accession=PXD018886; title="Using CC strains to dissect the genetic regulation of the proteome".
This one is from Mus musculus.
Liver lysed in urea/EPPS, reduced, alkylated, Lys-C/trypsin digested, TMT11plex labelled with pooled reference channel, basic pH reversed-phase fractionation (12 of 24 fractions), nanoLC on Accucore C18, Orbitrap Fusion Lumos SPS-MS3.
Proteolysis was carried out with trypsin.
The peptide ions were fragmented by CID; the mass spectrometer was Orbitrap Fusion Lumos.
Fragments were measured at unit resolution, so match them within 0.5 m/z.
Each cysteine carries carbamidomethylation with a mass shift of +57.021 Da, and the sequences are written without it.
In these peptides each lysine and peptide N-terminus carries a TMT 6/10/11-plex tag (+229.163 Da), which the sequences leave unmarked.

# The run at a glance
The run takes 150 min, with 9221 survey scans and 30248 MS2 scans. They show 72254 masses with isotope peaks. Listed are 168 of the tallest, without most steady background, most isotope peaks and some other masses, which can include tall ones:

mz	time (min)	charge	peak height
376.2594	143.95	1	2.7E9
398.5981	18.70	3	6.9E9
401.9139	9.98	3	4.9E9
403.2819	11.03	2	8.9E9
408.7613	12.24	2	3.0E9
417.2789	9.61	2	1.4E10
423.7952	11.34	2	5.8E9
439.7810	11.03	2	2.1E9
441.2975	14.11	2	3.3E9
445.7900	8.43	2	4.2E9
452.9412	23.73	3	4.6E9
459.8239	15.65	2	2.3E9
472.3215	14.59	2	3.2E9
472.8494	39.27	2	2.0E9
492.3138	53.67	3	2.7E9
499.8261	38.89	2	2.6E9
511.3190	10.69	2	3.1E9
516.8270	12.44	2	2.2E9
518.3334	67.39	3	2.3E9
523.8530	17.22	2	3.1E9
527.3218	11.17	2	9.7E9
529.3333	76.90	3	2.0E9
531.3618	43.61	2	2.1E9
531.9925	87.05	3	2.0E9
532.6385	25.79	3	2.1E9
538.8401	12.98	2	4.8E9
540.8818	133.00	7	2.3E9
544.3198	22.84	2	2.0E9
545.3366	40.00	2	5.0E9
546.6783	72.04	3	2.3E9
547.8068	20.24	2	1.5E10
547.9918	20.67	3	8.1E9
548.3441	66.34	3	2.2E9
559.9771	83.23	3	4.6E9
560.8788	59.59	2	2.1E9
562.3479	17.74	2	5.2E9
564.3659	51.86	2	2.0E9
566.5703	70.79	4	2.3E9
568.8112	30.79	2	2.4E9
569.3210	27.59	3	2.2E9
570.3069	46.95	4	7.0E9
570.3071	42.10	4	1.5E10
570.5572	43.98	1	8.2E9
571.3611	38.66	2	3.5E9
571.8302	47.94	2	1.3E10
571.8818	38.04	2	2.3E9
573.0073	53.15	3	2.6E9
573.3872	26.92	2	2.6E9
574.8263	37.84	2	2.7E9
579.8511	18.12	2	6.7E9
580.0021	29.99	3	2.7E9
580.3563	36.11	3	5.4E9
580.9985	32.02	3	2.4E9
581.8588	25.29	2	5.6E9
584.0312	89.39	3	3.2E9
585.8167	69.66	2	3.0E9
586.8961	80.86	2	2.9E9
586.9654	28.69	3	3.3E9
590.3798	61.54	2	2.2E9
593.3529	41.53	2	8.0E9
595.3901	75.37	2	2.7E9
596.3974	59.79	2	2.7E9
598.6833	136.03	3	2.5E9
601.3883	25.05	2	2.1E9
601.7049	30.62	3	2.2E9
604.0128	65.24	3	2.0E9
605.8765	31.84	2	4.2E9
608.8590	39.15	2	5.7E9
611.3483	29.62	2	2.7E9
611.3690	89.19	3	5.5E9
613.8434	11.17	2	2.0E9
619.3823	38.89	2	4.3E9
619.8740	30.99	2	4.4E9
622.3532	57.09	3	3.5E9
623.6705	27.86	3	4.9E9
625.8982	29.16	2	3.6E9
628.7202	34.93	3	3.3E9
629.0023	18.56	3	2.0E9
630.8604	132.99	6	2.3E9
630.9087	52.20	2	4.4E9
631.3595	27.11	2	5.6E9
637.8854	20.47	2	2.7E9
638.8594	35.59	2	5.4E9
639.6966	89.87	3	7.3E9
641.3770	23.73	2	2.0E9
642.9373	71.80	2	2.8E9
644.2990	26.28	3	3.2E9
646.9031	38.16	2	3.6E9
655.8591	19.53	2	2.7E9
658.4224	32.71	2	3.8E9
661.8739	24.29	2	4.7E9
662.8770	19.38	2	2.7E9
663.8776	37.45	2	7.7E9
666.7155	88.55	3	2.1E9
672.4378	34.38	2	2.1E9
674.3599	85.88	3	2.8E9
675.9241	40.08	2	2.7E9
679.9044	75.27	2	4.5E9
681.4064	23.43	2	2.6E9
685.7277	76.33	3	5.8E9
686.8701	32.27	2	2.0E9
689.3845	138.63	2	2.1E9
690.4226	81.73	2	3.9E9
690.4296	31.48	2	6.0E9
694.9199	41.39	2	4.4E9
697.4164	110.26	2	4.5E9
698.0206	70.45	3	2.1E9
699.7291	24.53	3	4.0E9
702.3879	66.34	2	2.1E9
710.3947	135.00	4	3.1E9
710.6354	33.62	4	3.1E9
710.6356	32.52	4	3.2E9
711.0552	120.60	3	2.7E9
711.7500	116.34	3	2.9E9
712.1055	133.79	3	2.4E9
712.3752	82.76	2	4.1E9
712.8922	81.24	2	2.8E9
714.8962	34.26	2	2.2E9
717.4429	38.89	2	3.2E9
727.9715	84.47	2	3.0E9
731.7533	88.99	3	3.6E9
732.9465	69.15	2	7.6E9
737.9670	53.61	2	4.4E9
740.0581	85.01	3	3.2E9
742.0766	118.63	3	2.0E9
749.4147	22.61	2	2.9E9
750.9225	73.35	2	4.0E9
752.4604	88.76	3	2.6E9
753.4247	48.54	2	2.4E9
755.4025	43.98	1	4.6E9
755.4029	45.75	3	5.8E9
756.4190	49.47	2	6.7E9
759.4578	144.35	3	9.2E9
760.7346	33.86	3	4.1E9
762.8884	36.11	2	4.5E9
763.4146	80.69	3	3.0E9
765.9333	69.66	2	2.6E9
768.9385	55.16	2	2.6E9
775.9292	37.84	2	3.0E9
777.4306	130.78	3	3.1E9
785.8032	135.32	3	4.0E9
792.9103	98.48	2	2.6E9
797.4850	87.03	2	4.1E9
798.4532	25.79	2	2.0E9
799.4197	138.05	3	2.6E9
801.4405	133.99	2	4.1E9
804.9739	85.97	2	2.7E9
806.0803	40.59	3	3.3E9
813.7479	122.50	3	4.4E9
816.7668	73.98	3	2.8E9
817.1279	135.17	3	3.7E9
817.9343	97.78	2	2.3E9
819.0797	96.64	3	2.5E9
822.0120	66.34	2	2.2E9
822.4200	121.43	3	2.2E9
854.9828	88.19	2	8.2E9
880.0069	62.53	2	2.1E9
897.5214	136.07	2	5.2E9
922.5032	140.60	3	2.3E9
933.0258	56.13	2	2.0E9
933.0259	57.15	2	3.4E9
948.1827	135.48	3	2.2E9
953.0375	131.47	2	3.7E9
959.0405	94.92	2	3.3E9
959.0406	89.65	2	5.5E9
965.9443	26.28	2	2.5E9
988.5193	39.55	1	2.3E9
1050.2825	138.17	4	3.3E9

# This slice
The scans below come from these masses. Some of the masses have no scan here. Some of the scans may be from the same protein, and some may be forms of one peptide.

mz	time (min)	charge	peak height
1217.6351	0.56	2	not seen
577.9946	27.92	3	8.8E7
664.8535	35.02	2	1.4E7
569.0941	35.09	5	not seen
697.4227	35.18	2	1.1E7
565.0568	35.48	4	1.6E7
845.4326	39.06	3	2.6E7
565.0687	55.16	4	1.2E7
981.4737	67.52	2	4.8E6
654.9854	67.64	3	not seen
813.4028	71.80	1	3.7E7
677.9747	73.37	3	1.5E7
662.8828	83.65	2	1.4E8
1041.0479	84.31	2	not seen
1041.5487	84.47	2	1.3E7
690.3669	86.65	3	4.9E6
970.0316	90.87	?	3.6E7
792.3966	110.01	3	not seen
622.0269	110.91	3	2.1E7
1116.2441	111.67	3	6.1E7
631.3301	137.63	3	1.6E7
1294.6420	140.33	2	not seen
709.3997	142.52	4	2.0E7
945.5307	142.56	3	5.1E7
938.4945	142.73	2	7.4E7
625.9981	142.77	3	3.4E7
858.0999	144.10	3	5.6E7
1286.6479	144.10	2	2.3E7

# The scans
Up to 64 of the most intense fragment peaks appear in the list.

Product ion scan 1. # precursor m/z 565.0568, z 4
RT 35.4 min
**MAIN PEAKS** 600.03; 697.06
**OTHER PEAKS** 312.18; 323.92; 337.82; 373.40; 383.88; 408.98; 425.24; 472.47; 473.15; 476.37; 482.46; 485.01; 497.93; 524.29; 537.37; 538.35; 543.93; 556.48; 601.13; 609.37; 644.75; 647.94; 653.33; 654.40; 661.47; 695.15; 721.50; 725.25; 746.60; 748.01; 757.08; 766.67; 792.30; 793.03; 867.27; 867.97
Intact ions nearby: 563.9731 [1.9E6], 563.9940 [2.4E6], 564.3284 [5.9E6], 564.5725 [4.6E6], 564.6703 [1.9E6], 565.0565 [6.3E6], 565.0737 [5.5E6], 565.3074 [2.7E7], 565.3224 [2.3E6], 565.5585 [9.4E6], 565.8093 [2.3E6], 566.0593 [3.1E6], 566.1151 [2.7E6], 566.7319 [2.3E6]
Identified fragments: 425.24 = y3+ +LHR, 524.29 = y4+ +V, 653.33 = y5+ +E, 383.88 = y6++ +I, 721.50 = y13++, 757.08 = y14++ +A, 792.30 = y15++ +A, 537.37 = b3+ +AVH, 337.82 = b4++ +H, 661.47 = b11++, 697.06 = b12++ +A, 746.60 = b13++ +V, 538.35 = b3+ isotope, 654.40 = y5+ isotope
Rank 1: AVHHAAFGDEGAVIEVLHR
Match probability: 99%
Other candidates: none close

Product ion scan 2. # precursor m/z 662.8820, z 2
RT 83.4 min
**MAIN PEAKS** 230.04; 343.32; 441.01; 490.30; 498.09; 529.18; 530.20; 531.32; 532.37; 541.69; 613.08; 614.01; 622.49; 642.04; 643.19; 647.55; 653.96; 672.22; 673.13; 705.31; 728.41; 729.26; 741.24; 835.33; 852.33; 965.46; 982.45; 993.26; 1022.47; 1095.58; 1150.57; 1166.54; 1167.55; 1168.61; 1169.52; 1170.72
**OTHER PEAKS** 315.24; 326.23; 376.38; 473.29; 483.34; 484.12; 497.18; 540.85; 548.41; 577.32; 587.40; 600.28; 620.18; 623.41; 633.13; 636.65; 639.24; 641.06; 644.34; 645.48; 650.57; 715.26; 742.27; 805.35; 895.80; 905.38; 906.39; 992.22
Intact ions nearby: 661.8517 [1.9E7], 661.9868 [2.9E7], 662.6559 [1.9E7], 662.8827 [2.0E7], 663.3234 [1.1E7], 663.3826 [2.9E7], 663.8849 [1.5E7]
Identified fragments: 473.29 = y4+, 620.18 = y5+ +F, 835.33 = y7+ +SQ, 982.45 = y8+ +F, 343.32 = b1+ +L, 490.30 = b2+ +F, 577.32 = b3+ +S, 705.31 = b4+ +Q, 852.33 = b5+ +F, 965.46 = b6+ +L, 1022.47 = b7+ +G, 1150.57 = b8+ +Q, 315.24 = a1+, 653.96 = prec-H2O++
Rank 1: LFSQFLGQR
Match probability: 99%
Other candidates: none close

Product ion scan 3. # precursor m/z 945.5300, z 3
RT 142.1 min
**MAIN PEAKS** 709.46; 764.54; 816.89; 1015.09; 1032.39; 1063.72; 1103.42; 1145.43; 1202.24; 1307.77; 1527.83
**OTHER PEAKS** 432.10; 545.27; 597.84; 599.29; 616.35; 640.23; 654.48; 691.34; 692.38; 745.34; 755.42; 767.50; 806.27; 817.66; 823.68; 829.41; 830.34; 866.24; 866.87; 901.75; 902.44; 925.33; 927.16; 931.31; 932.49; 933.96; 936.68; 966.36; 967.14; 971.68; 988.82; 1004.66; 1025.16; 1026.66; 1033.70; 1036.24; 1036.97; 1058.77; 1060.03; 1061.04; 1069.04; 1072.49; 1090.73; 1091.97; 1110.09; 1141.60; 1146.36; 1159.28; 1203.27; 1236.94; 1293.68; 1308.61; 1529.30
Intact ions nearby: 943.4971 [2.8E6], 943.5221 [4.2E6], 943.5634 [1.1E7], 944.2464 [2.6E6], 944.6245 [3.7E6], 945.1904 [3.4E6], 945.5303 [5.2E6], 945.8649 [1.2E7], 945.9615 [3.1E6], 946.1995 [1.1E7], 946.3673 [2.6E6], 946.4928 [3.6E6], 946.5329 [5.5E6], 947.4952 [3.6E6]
Identified fragments: 432.10 = y4+, 545.27 = y5+ +I, 616.35 = y6+ +A, 745.34 = y7+ +E, 931.31 = y8+ +W, 1032.39 = y9+ +T, 1103.42 = y10+ +A, 1527.83 = y14+, 764.54 = y14++, 966.36 = y18++, 1015.09 = y19++ +P, 1063.72 = y20++ +P, 709.46 = b4+, 806.27 = b5+ +P, 597.84 = b9++, 1307.77 = b10+ +I, 654.48 = b10++, 767.50 = b12++ +PE, 816.89 = b13++ +V, 866.24 = b14++ +V, 902.44 = b15++ +A, 1110.09 = b18++ +TWE, 1145.43 = b19++ +A, 1202.24 = b20++ +I, 599.29 = y6-NH3+, 691.34 = b4-H2O+, 932.49 = y8+ isotope, 1308.61 = b10+ isotope
Rank 1: IHTQPPPPPIPEVVATWEAISLGR
Match probability: 99%
Other candidates: none close

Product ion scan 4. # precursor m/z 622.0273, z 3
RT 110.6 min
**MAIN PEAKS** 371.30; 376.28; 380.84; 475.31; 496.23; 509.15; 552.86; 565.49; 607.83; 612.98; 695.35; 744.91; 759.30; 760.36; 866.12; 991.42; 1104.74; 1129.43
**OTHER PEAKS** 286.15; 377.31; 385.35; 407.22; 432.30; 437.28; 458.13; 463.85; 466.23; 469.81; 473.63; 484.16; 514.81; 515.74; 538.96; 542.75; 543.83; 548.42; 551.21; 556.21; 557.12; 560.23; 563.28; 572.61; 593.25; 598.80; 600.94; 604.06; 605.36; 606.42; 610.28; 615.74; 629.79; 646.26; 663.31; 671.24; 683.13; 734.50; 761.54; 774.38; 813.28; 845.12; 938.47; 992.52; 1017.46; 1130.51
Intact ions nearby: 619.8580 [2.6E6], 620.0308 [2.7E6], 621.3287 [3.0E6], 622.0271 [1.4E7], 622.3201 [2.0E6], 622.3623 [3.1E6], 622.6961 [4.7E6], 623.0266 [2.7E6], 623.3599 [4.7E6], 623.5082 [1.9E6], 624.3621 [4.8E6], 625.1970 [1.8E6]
Identified fragments: 376.28 = y1+ +K, 475.31 = y2+ +V, 606.42 = y3+ +M, 663.31 = y4+ +G, 760.36 = y5+ +P, 380.84 = y5++, 437.28 = y6++ +L, 565.49 = y8++ +EQ, 458.13 = b2+ +VE, 734.50 = b4+ +YL, 432.30 = b5++ +E, 991.42 = b6+ +Q, 496.23 = b6++, 1104.74 = b7+ +L, 552.86 = b7++, 629.79 = b9++ +PG, 744.91 = b11++ +MV, 646.26 = y4-NH3+, 759.30 = y11-H2O++, 593.25 = a3+, 377.31 = y1+ isotope, 761.54 = y5+ isotope, 992.52 = b6+ isotope
Rank 1: VEYLEQLPGMVK
Match probability: 99%
Other candidates: none close

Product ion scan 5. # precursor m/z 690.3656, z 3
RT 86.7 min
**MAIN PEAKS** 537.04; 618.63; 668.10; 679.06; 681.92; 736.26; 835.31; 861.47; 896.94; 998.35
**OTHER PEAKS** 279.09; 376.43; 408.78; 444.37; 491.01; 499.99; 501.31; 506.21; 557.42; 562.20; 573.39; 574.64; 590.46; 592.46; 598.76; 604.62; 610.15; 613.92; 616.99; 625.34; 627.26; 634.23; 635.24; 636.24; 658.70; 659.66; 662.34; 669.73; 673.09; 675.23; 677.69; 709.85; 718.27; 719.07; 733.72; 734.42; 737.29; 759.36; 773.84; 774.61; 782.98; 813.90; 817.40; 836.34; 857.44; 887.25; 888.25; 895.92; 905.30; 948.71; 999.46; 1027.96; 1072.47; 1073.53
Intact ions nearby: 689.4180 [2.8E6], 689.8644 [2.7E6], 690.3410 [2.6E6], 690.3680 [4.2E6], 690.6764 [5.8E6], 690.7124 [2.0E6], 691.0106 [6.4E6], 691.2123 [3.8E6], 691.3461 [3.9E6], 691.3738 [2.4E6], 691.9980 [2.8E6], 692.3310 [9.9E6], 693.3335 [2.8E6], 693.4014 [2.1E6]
Identified fragments: nothing assigned
Rank 1: no confident match

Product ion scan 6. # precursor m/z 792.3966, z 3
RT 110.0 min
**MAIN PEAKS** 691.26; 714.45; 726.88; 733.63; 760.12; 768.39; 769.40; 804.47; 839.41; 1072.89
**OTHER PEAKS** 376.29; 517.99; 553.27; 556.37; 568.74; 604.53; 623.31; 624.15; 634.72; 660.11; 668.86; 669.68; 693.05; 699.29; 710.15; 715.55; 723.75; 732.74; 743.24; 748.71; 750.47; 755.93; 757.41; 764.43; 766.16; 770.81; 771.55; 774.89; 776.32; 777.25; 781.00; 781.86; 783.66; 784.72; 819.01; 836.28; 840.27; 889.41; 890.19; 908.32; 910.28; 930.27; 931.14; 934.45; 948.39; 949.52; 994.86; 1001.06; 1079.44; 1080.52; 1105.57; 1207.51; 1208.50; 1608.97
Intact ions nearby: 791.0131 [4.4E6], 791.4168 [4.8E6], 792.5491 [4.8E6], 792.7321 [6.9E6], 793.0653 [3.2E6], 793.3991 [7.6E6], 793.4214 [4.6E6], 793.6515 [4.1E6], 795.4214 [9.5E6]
Identified fragments: 556.37 = y6+, 768.39 = y8+ +PD, 839.41 = y9+ +A, 948.39 = b6+, 1079.44 = b7+ +M, 1207.51 = b9+ +GA, 604.53 = b9++, 668.86 = b10++ +E, 733.63 = b11++ +E, 804.47 = b13++ +AA, 1072.89 = b19++, 760.12 = b12-H2O++, 714.45 = y15++ or b4+, 910.28 = y10+ or b15++, 840.27 = y9+ isotope, 949.52 = b6+ isotope, 1208.50 = b9+ isotope
Rank 1: EELLSFMGAEEAAPDPAGVGR
Match probability: 90%
Other candidates: none close

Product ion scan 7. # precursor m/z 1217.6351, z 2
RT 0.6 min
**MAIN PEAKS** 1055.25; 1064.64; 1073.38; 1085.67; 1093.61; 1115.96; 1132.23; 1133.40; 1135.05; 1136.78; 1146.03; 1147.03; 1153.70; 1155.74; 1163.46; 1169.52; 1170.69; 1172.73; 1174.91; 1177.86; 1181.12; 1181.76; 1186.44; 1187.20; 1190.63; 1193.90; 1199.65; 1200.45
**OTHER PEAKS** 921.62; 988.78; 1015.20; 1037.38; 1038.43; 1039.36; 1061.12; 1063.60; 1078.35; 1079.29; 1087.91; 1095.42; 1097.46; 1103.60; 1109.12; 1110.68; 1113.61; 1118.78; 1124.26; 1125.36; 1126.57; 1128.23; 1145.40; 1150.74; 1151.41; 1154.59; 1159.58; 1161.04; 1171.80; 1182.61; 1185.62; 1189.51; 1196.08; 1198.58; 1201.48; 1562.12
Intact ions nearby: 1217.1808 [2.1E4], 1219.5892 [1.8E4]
Identified fragments: nothing assigned
Rank 1: no confident match

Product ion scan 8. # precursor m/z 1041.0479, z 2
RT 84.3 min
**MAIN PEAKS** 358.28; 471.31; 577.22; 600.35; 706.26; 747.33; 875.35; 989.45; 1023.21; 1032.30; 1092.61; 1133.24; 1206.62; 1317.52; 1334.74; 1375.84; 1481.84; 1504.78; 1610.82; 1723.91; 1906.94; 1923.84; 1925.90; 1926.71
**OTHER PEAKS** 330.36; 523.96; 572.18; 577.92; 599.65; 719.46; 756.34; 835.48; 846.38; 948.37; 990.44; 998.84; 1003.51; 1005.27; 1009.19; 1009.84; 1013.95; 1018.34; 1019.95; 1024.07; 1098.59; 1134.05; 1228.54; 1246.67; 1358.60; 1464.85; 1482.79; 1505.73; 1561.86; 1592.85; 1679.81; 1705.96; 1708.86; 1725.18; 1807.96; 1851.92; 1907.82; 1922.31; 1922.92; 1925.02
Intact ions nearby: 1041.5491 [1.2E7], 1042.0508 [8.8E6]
Identified fragments: 577.22 = y5+, 706.26 = y6+ +E, 835.48 = y7+ +E, 948.37 = y8+ +L, 1092.61 = y10+ +GS, 1206.62 = y11+ +N, 1334.74 = y12+ +Q, 1481.84 = y13+ +F, 1610.82 = y14+ +E, 1723.91 = y15+ +L, 358.28 = b1+ +Q, 471.31 = b2+ +L, 600.35 = b3+ +E, 747.33 = b4+ +F, 875.35 = b5+ +Q, 989.45 = b6+ +N, 1246.67 = b9+ +GSL, 1375.84 = b10+ +E, 1504.78 = b11+ +E, 1561.86 = b12+ +G, 1708.86 = b13+ +F, 1807.96 = b14+ +V, 1906.94 = b15+ +V, 1317.52 = y12-NH3+, 1464.85 = y13-NH3+, 1592.85 = y14-H2O+, 1705.96 = y15-H2O+, 1228.54 = b9-H2O+, 1358.60 = b10-NH3+, 330.36 = a1+, 572.18 = a3+, 719.46 = a4+, 1032.30 = prec-H2O++, 990.44 = b6+ isotope, 1482.79 = y13+ isotope, 1505.73 = b11+ isotope, 1907.82 = b15+ isotope
Rank 1: QLEFQNGSLEEGFVVR
Match probability: 99%
Other candidates: none close

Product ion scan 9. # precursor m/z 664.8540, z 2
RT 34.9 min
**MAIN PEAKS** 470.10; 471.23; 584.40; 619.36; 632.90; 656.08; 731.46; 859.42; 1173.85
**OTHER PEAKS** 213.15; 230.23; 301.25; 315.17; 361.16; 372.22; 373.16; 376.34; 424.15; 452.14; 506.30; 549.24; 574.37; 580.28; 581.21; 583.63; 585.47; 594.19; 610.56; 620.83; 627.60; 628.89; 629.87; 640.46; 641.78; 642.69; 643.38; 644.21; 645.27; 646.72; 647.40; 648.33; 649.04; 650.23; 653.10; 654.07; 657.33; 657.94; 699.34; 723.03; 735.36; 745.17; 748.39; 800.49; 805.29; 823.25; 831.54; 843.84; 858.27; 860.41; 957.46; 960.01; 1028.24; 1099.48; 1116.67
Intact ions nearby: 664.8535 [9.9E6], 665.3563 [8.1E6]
Identified fragments: 213.15 = y2+ +GH, 470.10 = y4+ +PC, 745.17 = y6+ +FQ, 858.27 = y7+ +L, 957.46 = y8+ +V, 301.25 = b1+ +A, 372.22 = b2+ +A, 584.40 = b4+ +VL, 731.46 = b5+ +F, 859.42 = b6+ +Q, 1116.67 = b8+ +PC, 452.14 = y4-H2O+, 581.21 = y5-NH3+, 1099.48 = b8-NH3+, 831.54 = a6+, 656.08 = prec-H2O++, 585.47 = b4+ isotope, 860.41 = b6+ isotope
Rank 1: AAVLFQPCGH
Match probability: 99%
Other candidates: none close

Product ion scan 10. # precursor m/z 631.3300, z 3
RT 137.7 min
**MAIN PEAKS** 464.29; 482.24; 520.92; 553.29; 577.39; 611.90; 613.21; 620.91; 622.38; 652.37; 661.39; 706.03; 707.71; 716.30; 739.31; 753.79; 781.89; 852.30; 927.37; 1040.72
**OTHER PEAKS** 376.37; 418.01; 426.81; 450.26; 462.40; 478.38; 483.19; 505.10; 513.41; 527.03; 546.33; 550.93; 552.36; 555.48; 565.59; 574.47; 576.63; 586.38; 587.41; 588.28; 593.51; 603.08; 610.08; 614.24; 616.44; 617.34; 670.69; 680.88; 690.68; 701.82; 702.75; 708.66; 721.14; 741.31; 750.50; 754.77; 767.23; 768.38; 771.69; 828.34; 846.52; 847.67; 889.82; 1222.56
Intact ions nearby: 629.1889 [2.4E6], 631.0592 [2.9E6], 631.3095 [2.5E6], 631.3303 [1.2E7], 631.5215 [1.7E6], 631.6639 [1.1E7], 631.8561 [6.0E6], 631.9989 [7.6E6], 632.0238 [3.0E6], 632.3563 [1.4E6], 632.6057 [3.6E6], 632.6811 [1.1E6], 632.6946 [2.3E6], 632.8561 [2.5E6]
Identified fragments: 482.24 = y3+ +CM[Oxidation]R, 553.29 = y4+ +A, 652.37 = y5+ +V, 739.31 = y6+ +S, 852.30 = y7+ +I, 426.81 = y7++, 576.63 = y9++ +WL, 555.48 = b3+ +LPD, 741.31 = b4+ +W, 927.37 = b5+ +W, 1040.72 = b6+ +L, 520.92 = b6++, 577.39 = b7++ +I, 620.91 = b8++ +S, 670.69 = b9++ +V, 706.03 = b10++ +A, 611.90 = b8-H2O++, 661.39 = b9-H2O++, 464.29 = y3-H2O+ or b5++, 483.19 = y3+ isotope
Rank 1: LPDWWLISVACM[Oxidation]R
Match probability: 99%
Other candidates: none close

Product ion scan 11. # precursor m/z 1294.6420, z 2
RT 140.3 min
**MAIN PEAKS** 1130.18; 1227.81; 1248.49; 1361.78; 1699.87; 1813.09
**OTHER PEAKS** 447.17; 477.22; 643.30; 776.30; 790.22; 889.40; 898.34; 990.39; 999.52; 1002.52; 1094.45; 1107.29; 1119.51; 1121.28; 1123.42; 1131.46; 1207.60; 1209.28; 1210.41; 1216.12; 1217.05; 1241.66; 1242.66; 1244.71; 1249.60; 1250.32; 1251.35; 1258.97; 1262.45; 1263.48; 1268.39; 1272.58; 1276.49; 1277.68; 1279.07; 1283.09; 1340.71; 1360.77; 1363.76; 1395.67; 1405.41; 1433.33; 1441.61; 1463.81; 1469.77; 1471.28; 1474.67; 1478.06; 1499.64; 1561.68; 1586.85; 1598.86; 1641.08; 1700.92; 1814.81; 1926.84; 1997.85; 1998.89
Identified fragments: 477.22 = y4+, 776.30 = y7+ +NAN, 1002.52 = y9+ +LI, 1130.18 = y10+ +Q, 1227.81 = y11+ +P, 1340.71 = y12+ +L, 1469.77 = y13+ +E, 1598.86 = y14+ +E, 790.22 = b4+, 990.39 = b6+ +VT, 1119.51 = b7+ +E, 1248.49 = b8+ +E, 1361.78 = b9+ +L, 1586.85 = b11+ +PQ, 1813.09 = b13+ +LI, 1926.84 = b14+ +N, 1997.85 = b15+ +A, 889.40 = y8+ or b5+, 1699.87 = y15+ or b12+, 1249.60 = b8+ isotope, 1998.89 = b15+ isotope
Rank 1: M[Oxidation]YSYVTEELPQLINANFPVD
Match probability: 99%
Other candidates: none close

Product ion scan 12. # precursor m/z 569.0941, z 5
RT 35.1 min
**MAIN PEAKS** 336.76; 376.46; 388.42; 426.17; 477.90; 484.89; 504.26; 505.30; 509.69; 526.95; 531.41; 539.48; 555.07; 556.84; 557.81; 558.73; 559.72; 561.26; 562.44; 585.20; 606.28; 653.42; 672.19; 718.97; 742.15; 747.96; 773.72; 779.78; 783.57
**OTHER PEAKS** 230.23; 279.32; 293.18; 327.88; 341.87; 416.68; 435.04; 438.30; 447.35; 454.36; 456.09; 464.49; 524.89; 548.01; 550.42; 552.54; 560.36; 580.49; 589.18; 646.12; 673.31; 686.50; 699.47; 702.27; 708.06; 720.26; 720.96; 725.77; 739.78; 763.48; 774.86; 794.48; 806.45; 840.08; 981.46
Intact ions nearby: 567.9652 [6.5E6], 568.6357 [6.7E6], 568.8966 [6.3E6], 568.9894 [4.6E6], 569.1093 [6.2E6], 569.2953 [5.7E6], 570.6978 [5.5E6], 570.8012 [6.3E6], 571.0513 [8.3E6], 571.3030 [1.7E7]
Identified fragments: 376.46 = y1+ +K, 505.30 = y2+ +E, 606.28 = y3+ +T, 806.45 = y5+ +SI, 725.77 = y10++, 840.08 = y12++ +ID, 454.36 = b2+ +SH, 341.87 = b4++ +VE, 524.89 = b8++, 464.49 = b11+++ +NID, 426.17 = b10+++ or a2+, 783.57 = y11++ or b5+
Rank 1: SHVETAGHNIDTCFHVSITEK via the M+1 peak
Match probability: 98%
Other candidates: none close

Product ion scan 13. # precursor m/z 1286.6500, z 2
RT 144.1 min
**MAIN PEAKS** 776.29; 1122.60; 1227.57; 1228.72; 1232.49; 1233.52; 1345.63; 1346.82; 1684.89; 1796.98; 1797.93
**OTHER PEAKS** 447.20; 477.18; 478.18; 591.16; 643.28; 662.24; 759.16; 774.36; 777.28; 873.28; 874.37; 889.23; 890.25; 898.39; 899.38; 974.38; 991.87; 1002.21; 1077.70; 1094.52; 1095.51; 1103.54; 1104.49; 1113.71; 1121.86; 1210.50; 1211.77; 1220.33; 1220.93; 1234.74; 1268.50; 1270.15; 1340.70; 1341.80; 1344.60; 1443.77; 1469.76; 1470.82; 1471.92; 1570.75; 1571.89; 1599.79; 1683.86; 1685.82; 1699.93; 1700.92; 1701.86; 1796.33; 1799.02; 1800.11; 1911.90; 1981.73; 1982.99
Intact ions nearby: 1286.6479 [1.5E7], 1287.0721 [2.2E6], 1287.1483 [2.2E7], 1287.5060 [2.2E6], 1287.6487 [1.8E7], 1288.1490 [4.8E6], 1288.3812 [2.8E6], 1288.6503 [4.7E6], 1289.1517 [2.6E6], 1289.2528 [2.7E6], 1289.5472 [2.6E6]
Relative to scan 11, the neutral mass is about 15.98 Da lighter. Recurring here: scan 11's y4+, y7+, y11+, y12+ and y13+. Shifted by that mass: scan 11's b4+ to 774.36, b6+ to 974.38, b7+ to 1103.54, b8+ to 1232.49, b9+ to 1345.63.
Identified fragments: 477.18 = y4+, 591.16 = y5+ +N, 662.24 = y6+ +A, 776.29 = y7+ +N, 1227.57 = y11+, 1340.70 = y12+ +L, 1469.76 = y13+ +E, 1699.93 = y15+ +TE, 774.36 = b4+, 873.28 = b5+ +V, 974.38 = b6+ +T, 1103.54 = b7+ +E, 1232.49 = b8+ +E, 1345.63 = b9+ +L, 1570.75 = b11+ +PQ, 1683.86 = b12+ +L, 1796.98 = b13+ +I, 1210.50 = y11-NH3+, 478.18 = y4+ isotope, 777.28 = y7+ isotope, 874.37 = b5+ isotope, 1104.49 = b7+ isotope, 1233.52 = b8+ isotope
Rank 1: MYSYVTEELPQLINANFPVD
Match probability: 99%
Other candidates: none close

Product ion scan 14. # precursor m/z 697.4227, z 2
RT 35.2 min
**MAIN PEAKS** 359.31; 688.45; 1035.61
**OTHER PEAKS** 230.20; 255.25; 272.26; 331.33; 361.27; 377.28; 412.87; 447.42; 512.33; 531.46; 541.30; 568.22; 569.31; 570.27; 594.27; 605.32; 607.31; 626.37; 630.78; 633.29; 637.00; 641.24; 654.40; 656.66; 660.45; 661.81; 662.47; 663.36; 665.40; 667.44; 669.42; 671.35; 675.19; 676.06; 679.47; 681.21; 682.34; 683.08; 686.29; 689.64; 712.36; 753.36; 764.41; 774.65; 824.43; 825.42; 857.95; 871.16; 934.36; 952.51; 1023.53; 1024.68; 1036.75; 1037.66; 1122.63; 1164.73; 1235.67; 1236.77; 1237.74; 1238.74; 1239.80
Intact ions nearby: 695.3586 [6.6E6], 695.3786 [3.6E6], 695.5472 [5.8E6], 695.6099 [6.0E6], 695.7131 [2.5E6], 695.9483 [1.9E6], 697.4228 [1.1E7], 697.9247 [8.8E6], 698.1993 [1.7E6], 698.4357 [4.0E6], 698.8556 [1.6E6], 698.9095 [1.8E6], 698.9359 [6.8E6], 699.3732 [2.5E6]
Identified fragments: 272.26 = y2+ +PR, 641.24 = y6+, 712.36 = y7+ +A, 825.42 = y8+ +L, 1035.61 = y10+ +PI, 359.31 = b1+ +E, 569.31 = b3+ +PI, 682.34 = b4+ +L, 753.36 = b5+ +A, 824.43 = b6+ +A, 952.51 = b7+ +Q, 1023.53 = b8+ +A, 1122.63 = b9+ +V, 665.40 = b4-NH3+, 331.33 = a1+, 541.30 = a3+, 688.45 = prec-H2O++, 1024.68 = b8+ isotope, 1036.75 = y10+ isotope
Rank 1: EPILAAQAVPR
Match probability: 99%
Other candidates: none close

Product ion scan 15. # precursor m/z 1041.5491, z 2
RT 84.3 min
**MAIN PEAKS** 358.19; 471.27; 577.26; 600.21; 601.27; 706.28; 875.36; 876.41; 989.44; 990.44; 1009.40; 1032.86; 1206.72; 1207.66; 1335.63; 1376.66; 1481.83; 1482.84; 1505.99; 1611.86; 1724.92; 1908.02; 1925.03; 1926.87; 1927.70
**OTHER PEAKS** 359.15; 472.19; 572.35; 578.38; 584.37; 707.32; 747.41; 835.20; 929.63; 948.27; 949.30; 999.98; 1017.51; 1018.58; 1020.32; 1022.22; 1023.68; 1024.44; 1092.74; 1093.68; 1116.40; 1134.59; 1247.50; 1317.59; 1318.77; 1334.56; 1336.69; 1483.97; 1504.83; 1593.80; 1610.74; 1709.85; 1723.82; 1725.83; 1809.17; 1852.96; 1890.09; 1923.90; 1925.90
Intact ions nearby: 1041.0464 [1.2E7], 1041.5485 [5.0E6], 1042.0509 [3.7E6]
Relative to scan 8, the neutral mass is about 1.00 Da heavier. Shared peaks include scan 8's b3+, b4+, b5+, y5+, y6+, y7+, y8+ and y10+.
Identified fragments: 577.26 = y5+, 706.28 = y6+ +E, 835.20 = y7+ +E, 948.27 = y8+ +L, 1092.74 = y10+ +GS, 1207.66 = y11+ +N[Deamidated], 1335.63 = y12+ +Q, 1482.84 = y13+ +F, 1611.86 = y14+ +E, 1724.92 = y15+ +L, 358.19 = b1+ +Q, 471.27 = b2+ +L, 600.21 = b3+ +E, 747.41 = b4+ +F, 875.36 = b5+ +Q, 1134.59 = b8+ +N[Deamidated]GS, 1247.50 = b9+ +L, 1376.66 = b10+ +E, 1505.99 = b11+ +E, 1709.85 = b13+ +GF, 1908.02 = b15+ +VV, 1017.51 = y9-H2O+, 1018.58 = y9-NH3+, 1317.59 = y12-H2O+, 1593.80 = y14-H2O+, 1116.40 = b8-H2O+, 1890.09 = b15-H2O+, 572.35 = a3+, 1032.86 = prec-H2O++, 359.15 = b1+ isotope, 472.19 = b2+ isotope, 578.38 = y5+ isotope, 1093.68 = y10+ isotope, 1336.69 = y12+ isotope, 1483.97 = y13+ isotope, 1725.83 = y15+ isotope
Rank 1: QLEFQN[Deamidated]GSLEEGFVVR
Match probability: 75%
Other candidates: QLEFQNGSLEEGFVVR via the M+1 peak 5%; QLEFQ[Deamidated]NGSLEEGFVVR 5%
The extra dalton could be deamidation or an isotope peak.

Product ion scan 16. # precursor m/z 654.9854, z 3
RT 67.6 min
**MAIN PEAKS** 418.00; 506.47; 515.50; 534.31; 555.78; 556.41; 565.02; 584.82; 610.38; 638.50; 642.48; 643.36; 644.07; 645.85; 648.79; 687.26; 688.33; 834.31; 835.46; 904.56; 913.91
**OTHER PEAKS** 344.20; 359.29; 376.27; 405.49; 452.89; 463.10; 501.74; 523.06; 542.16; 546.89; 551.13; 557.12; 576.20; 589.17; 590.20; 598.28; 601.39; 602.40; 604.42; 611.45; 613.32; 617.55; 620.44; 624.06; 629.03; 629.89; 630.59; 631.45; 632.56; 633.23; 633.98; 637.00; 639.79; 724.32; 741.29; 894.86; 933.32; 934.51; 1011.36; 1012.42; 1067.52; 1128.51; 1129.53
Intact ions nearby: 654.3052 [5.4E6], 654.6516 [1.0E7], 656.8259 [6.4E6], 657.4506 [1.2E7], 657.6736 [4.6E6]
Identified fragments: 687.26 = y5+, 834.31 = y6+ +F, 418.00 = y6++, 933.32 = y7+ +V, 359.29 = b1+ +E, 610.38 = b4+ +PGP, 741.29 = b5+ +M, 515.50 = b8++ +SNS, 1128.51 = b9+ +V, 565.02 = b9++, 638.50 = b10++ +F, 506.47 = b8-H2O++, 555.78 = b9-H2O++, 648.79 = prec-H2O+++, 688.33 = y5+ isotope, 835.46 = y6+ isotope
Rank 1: EPGPMSNSVFPDNWR via the M+1 peak
Match probability: 99%
Other candidates: none close

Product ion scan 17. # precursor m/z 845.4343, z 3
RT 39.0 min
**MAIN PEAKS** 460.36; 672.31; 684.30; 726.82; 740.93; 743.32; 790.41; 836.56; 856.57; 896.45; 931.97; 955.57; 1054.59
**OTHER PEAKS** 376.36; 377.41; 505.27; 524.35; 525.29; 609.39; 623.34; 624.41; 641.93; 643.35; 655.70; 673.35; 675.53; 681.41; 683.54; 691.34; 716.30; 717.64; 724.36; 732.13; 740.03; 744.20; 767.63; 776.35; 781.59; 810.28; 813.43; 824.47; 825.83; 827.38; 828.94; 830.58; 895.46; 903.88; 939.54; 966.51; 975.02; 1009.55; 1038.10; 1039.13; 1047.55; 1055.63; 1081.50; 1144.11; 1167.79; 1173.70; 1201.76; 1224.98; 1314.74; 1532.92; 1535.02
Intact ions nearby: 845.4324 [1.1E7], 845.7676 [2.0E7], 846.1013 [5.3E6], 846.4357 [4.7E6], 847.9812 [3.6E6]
Identified fragments: 460.36 = y4+, 672.31 = y6+ +PD, 743.32 = y7+ +A, 856.57 = y8+ +I, 955.57 = y9+ +V, 1054.59 = y10+ +V, 1167.79 = y11+ +L, 1224.98 = y12+ +G, 681.41 = y13++ +H, 1173.70 = b9+, 655.70 = b10++ +H, 684.30 = b11++ +G, 740.93 = b12++ +L, 790.41 = b13++ +V, 896.45 = b15++ +VI, 931.97 = b16++ +A, 1038.10 = b18++ +PD, 776.35 = b5-NH3+, 827.38 = y16-H2O++ or y16-NH3++, 673.35 = y6+ isotope, 744.20 = y7+ isotope, 1055.63 = y10+ isotope
Rank 1: SGYQQAASEHGLVVIAPDTSPR and a sodium ion in place of a proton (+21.982 Da), position not fixed by the fragments
Match probability: 40%
Other candidates: none of these 60%

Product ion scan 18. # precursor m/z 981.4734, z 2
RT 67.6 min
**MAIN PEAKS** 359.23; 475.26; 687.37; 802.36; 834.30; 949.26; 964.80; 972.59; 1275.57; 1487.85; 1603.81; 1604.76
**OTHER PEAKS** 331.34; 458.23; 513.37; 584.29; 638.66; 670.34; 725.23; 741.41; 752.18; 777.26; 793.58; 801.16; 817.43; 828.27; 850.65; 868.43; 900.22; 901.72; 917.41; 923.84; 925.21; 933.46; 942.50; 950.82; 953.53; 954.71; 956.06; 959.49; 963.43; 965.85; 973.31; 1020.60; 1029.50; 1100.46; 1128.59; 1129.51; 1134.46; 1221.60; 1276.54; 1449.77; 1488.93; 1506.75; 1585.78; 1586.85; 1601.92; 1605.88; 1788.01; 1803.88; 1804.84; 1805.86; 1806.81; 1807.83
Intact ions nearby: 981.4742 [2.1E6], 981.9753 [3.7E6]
Identified fragments: 475.26 = y3+ +NWR, 687.37 = y5+ +PD, 834.30 = y6+ +F, 933.46 = y7+ +V, 1020.60 = y8+ +S, 1134.46 = y9+ +N, 1221.60 = y10+ +S, 1449.77 = y12+ +PM, 1506.75 = y13+ +G, 1603.81 = y14+ +P, 802.36 = y14++, 359.23 = b1+ +E, 513.37 = b3+ +PG, 741.41 = b5+ +PM, 942.50 = b7+ +SN, 1029.50 = b8+ +S, 1128.59 = b9+ +V, 1275.57 = b10+ +F, 1487.85 = b12+ +PD, 1601.92 = b13+ +N, 1788.01 = b14+ +W, 670.34 = y5-NH3+, 817.43 = y6-NH3+, 1585.78 = y14-H2O+, 331.34 = a1+, 972.59 = prec-H2O++, 1129.51 = b9+ isotope, 1276.54 = b10+ isotope, 1488.93 = b12+ isotope, 1604.76 = y14+ isotope
Rank 1: EPGPMSNSVFPDNWR
Match probability: 99%
Other candidates: none close

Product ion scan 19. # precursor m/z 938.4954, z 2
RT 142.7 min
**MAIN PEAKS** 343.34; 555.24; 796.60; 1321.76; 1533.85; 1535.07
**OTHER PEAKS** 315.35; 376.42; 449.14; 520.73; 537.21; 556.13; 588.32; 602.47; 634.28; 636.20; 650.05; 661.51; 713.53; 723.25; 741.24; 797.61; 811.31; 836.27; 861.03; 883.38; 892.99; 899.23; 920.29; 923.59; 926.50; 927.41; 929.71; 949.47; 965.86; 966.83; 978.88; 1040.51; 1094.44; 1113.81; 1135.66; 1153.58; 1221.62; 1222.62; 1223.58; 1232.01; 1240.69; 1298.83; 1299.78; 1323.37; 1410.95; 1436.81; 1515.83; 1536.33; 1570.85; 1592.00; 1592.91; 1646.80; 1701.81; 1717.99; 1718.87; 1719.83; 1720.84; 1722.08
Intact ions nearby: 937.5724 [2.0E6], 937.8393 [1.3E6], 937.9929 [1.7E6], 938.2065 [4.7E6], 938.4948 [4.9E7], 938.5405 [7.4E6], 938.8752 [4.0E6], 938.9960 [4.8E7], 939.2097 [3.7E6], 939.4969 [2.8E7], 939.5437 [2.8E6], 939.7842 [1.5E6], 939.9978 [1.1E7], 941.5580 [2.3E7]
Relative to scan 10, the neutral mass is about 15.99 Da lighter. Recurring here: scan 10's b3+, b4+, b5+ and b6+. Moved by the same mass: scan 10's y5+ to 636.20, y7+ to 836.27.
Identified fragments: 636.20 = y5+, 836.27 = y7+ +IS, 949.47 = y8+ +L, 1321.76 = y10+ +WW, 1533.85 = y12+ +PD, 343.34 = b1+ +L, 555.24 = b3+ +PD, 741.24 = b4+ +W, 927.41 = b5+ +W, 1040.51 = b6+ +L, 1153.58 = b7+ +I, 1240.69 = b8+ +S, 1410.95 = b10+ +VA, 1570.85 = b11+ +C, 1701.81 = b12+ +M, 449.14 = y3-NH3+, 1515.83 = y12-H2O+, 315.35 = a1+, 723.25 = y6+ or b4-H2O+, 1135.66 = y9+ or b7-H2O+, 556.13 = b3+ isotope
Rank 1: LPDWWLISVACMR
Match probability: 99%
Other candidates: none close

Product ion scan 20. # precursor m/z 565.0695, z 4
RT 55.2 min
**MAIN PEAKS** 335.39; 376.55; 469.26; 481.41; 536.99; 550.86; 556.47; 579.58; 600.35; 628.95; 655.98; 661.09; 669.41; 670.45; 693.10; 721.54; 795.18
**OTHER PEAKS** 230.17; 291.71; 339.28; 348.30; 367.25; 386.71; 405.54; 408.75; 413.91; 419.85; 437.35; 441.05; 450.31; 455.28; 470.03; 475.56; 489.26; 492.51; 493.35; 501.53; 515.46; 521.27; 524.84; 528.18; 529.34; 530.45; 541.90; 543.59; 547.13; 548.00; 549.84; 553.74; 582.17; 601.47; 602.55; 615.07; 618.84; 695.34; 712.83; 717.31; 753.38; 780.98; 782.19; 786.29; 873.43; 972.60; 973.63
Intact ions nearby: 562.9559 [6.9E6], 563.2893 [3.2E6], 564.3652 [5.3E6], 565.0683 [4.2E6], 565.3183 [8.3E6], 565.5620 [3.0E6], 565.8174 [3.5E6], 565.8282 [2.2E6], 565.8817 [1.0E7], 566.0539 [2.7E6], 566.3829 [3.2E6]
Identified fragments: 489.26 = y2+ +IK, 669.41 = y4+ +PT[Dehydrated], 335.39 = y4++, 501.53 = y7++ +QGF, 661.09 = y10++ +YGV, 753.38 = y12++ +GQ, 367.25 = b1+ +H, 695.34 = b4+ +QSL, 469.26 = b7++ +GGQ, 628.95 = b10++ +YGV, 693.10 = b11++ +Q, 721.54 = b12++ +G, 795.18 = b13++ +F, 339.28 = a1+, 376.55 = b5++ or y1+, 550.86 = y8++ or b8++, 579.58 = y9++ or b9++, 712.83 = b12-NH3++ or b12-H2O++, 670.45 = y4+ isotope
Rank 1: HQSLGGQYGVQGFPT[Dehydrated]IK
Match probability: 85%
Other candidates: none of these 15%

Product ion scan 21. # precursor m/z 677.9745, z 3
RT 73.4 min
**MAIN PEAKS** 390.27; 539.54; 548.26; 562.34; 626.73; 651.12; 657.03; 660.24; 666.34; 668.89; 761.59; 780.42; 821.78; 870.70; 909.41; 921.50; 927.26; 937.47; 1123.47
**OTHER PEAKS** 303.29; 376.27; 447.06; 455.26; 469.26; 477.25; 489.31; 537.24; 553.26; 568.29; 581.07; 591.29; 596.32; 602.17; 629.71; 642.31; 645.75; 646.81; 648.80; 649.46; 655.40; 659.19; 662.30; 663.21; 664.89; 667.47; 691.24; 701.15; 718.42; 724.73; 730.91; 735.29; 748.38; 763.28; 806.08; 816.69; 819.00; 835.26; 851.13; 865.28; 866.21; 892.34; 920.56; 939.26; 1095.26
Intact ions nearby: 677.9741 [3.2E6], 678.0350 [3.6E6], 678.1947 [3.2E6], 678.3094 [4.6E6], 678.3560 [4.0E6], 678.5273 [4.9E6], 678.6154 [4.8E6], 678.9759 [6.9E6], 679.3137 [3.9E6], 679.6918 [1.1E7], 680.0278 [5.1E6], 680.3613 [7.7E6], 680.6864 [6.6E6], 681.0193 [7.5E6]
Identified fragments: 303.29 = y2+ +QR, 390.27 = y3+ +S, 537.24 = y4+ +F, 651.12 = y5+ +N, 780.42 = y6+ +E, 909.41 = y7+ +E, 455.26 = y7++, 548.26 = y8++ +W, 591.29 = b3+ +VFD, 376.27 = b4++ +C, 866.21 = b5+ +D, 937.47 = b6+ +A, 469.26 = b6++, 1123.47 = b7+ +W, 562.34 = b7++, 626.73 = b8++ +E, 691.24 = b9++ +E, 748.38 = b10++ +N, 821.78 = b11++ +F, 865.28 = b12++ +S, 763.28 = y6-NH3+, 892.34 = y7-NH3+
Rank 1: VFDCDAWEENFSQR
Match probability: 99%
Other candidates: none close

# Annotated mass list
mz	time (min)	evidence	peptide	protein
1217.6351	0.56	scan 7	unknown	-
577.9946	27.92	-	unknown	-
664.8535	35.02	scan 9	AAVLFQPCGH	Mib1
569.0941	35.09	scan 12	SHVETAGHNIDTCFHVSITEK via the M+1 peak	Phldb2
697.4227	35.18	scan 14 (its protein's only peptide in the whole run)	EPILAAQAVPR	Naa80 (rests on one peptide)
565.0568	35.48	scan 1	AVHHAAFGDEGAVIEVLHR	Mib1
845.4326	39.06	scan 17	SGYQQAASEHGLVVIAPDTSPR, carrying a sodium ion in place of a proton (+21.982 Da) at an undetermined site (only a guess)	Esd, if the peptide is right
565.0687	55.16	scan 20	HQSLGGQYGVQGFPT[Dehydrated]IK	Pdia6
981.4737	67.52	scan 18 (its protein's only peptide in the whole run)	EPGPMSNSVFPDNWR	Stk3 (rests on one peptide)
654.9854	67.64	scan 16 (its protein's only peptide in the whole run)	EPGPMSNSVFPDNWR via the M+1 peak	Stk3 (rests on one peptide)
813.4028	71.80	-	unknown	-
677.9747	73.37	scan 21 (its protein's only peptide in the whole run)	VFDCDAWEENFSQR	Znf655 (rests on one peptide)
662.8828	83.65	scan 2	LFSQFLGQR	Gstm4
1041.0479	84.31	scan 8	QLEFQNGSLEEGFVVR	Phldb2
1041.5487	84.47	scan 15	QLEFQN[Deamidated]GSLEEGFVVR (uncertain)	Phldb2
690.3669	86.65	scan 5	unknown	-
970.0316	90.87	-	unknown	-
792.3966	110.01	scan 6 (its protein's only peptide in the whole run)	EELLSFMGAEEAAPDPAGVGR	Sh2b1 (rests on one peptide)
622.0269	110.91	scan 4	VEYLEQLPGMVK	Gstm4
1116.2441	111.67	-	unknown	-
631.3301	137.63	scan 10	LPDWWLISVACM[Oxidation]R	Acsm5
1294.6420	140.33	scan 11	M[Oxidation]YSYVTEELPQLINANFPVD	Esd
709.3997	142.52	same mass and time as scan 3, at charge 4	IHTQPPPPPIPEVVATWEAISLGR	Acsm5
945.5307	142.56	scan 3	IHTQPPPPPIPEVVATWEAISLGR	Acsm5
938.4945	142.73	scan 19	LPDWWLISVACMR	Acsm5
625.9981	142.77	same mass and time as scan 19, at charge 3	LPDWWLISVACMR	Acsm5
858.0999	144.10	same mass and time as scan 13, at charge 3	MYSYVTEELPQLINANFPVD	Esd
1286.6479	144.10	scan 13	MYSYVTEELPQLINANFPVD	Esd

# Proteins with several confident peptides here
- Scans 1 and 9: 2 peptides of E3 ubiquitin-protein ligase MIB1 (Mib1, Q80SY4). These scans cover residues 500-518 and 874-883 of its 1006 residues.
- Scans 2 and 4: 2 peptides of Glutathione S-transferase Mu 4 (Gstm4, Q8R5I6). These scans cover residues 125-145 of its 218 residues.
- Scans 3, 10 and 19: 2 peptides of Acyl-coenzyme A synthetase ACSM5, mitochondrial (Acsm5, Q8BGA8). These scans cover residues 22-45 and 124-136 of its 578 residues.
- Scans 8, 12 and 15: 2 peptides of Pleckstrin homology-like domain family B member 2 (Phldb2, Q8K1N2). These scans cover residues 10-25 and 1120-1140 of its 1249 residues.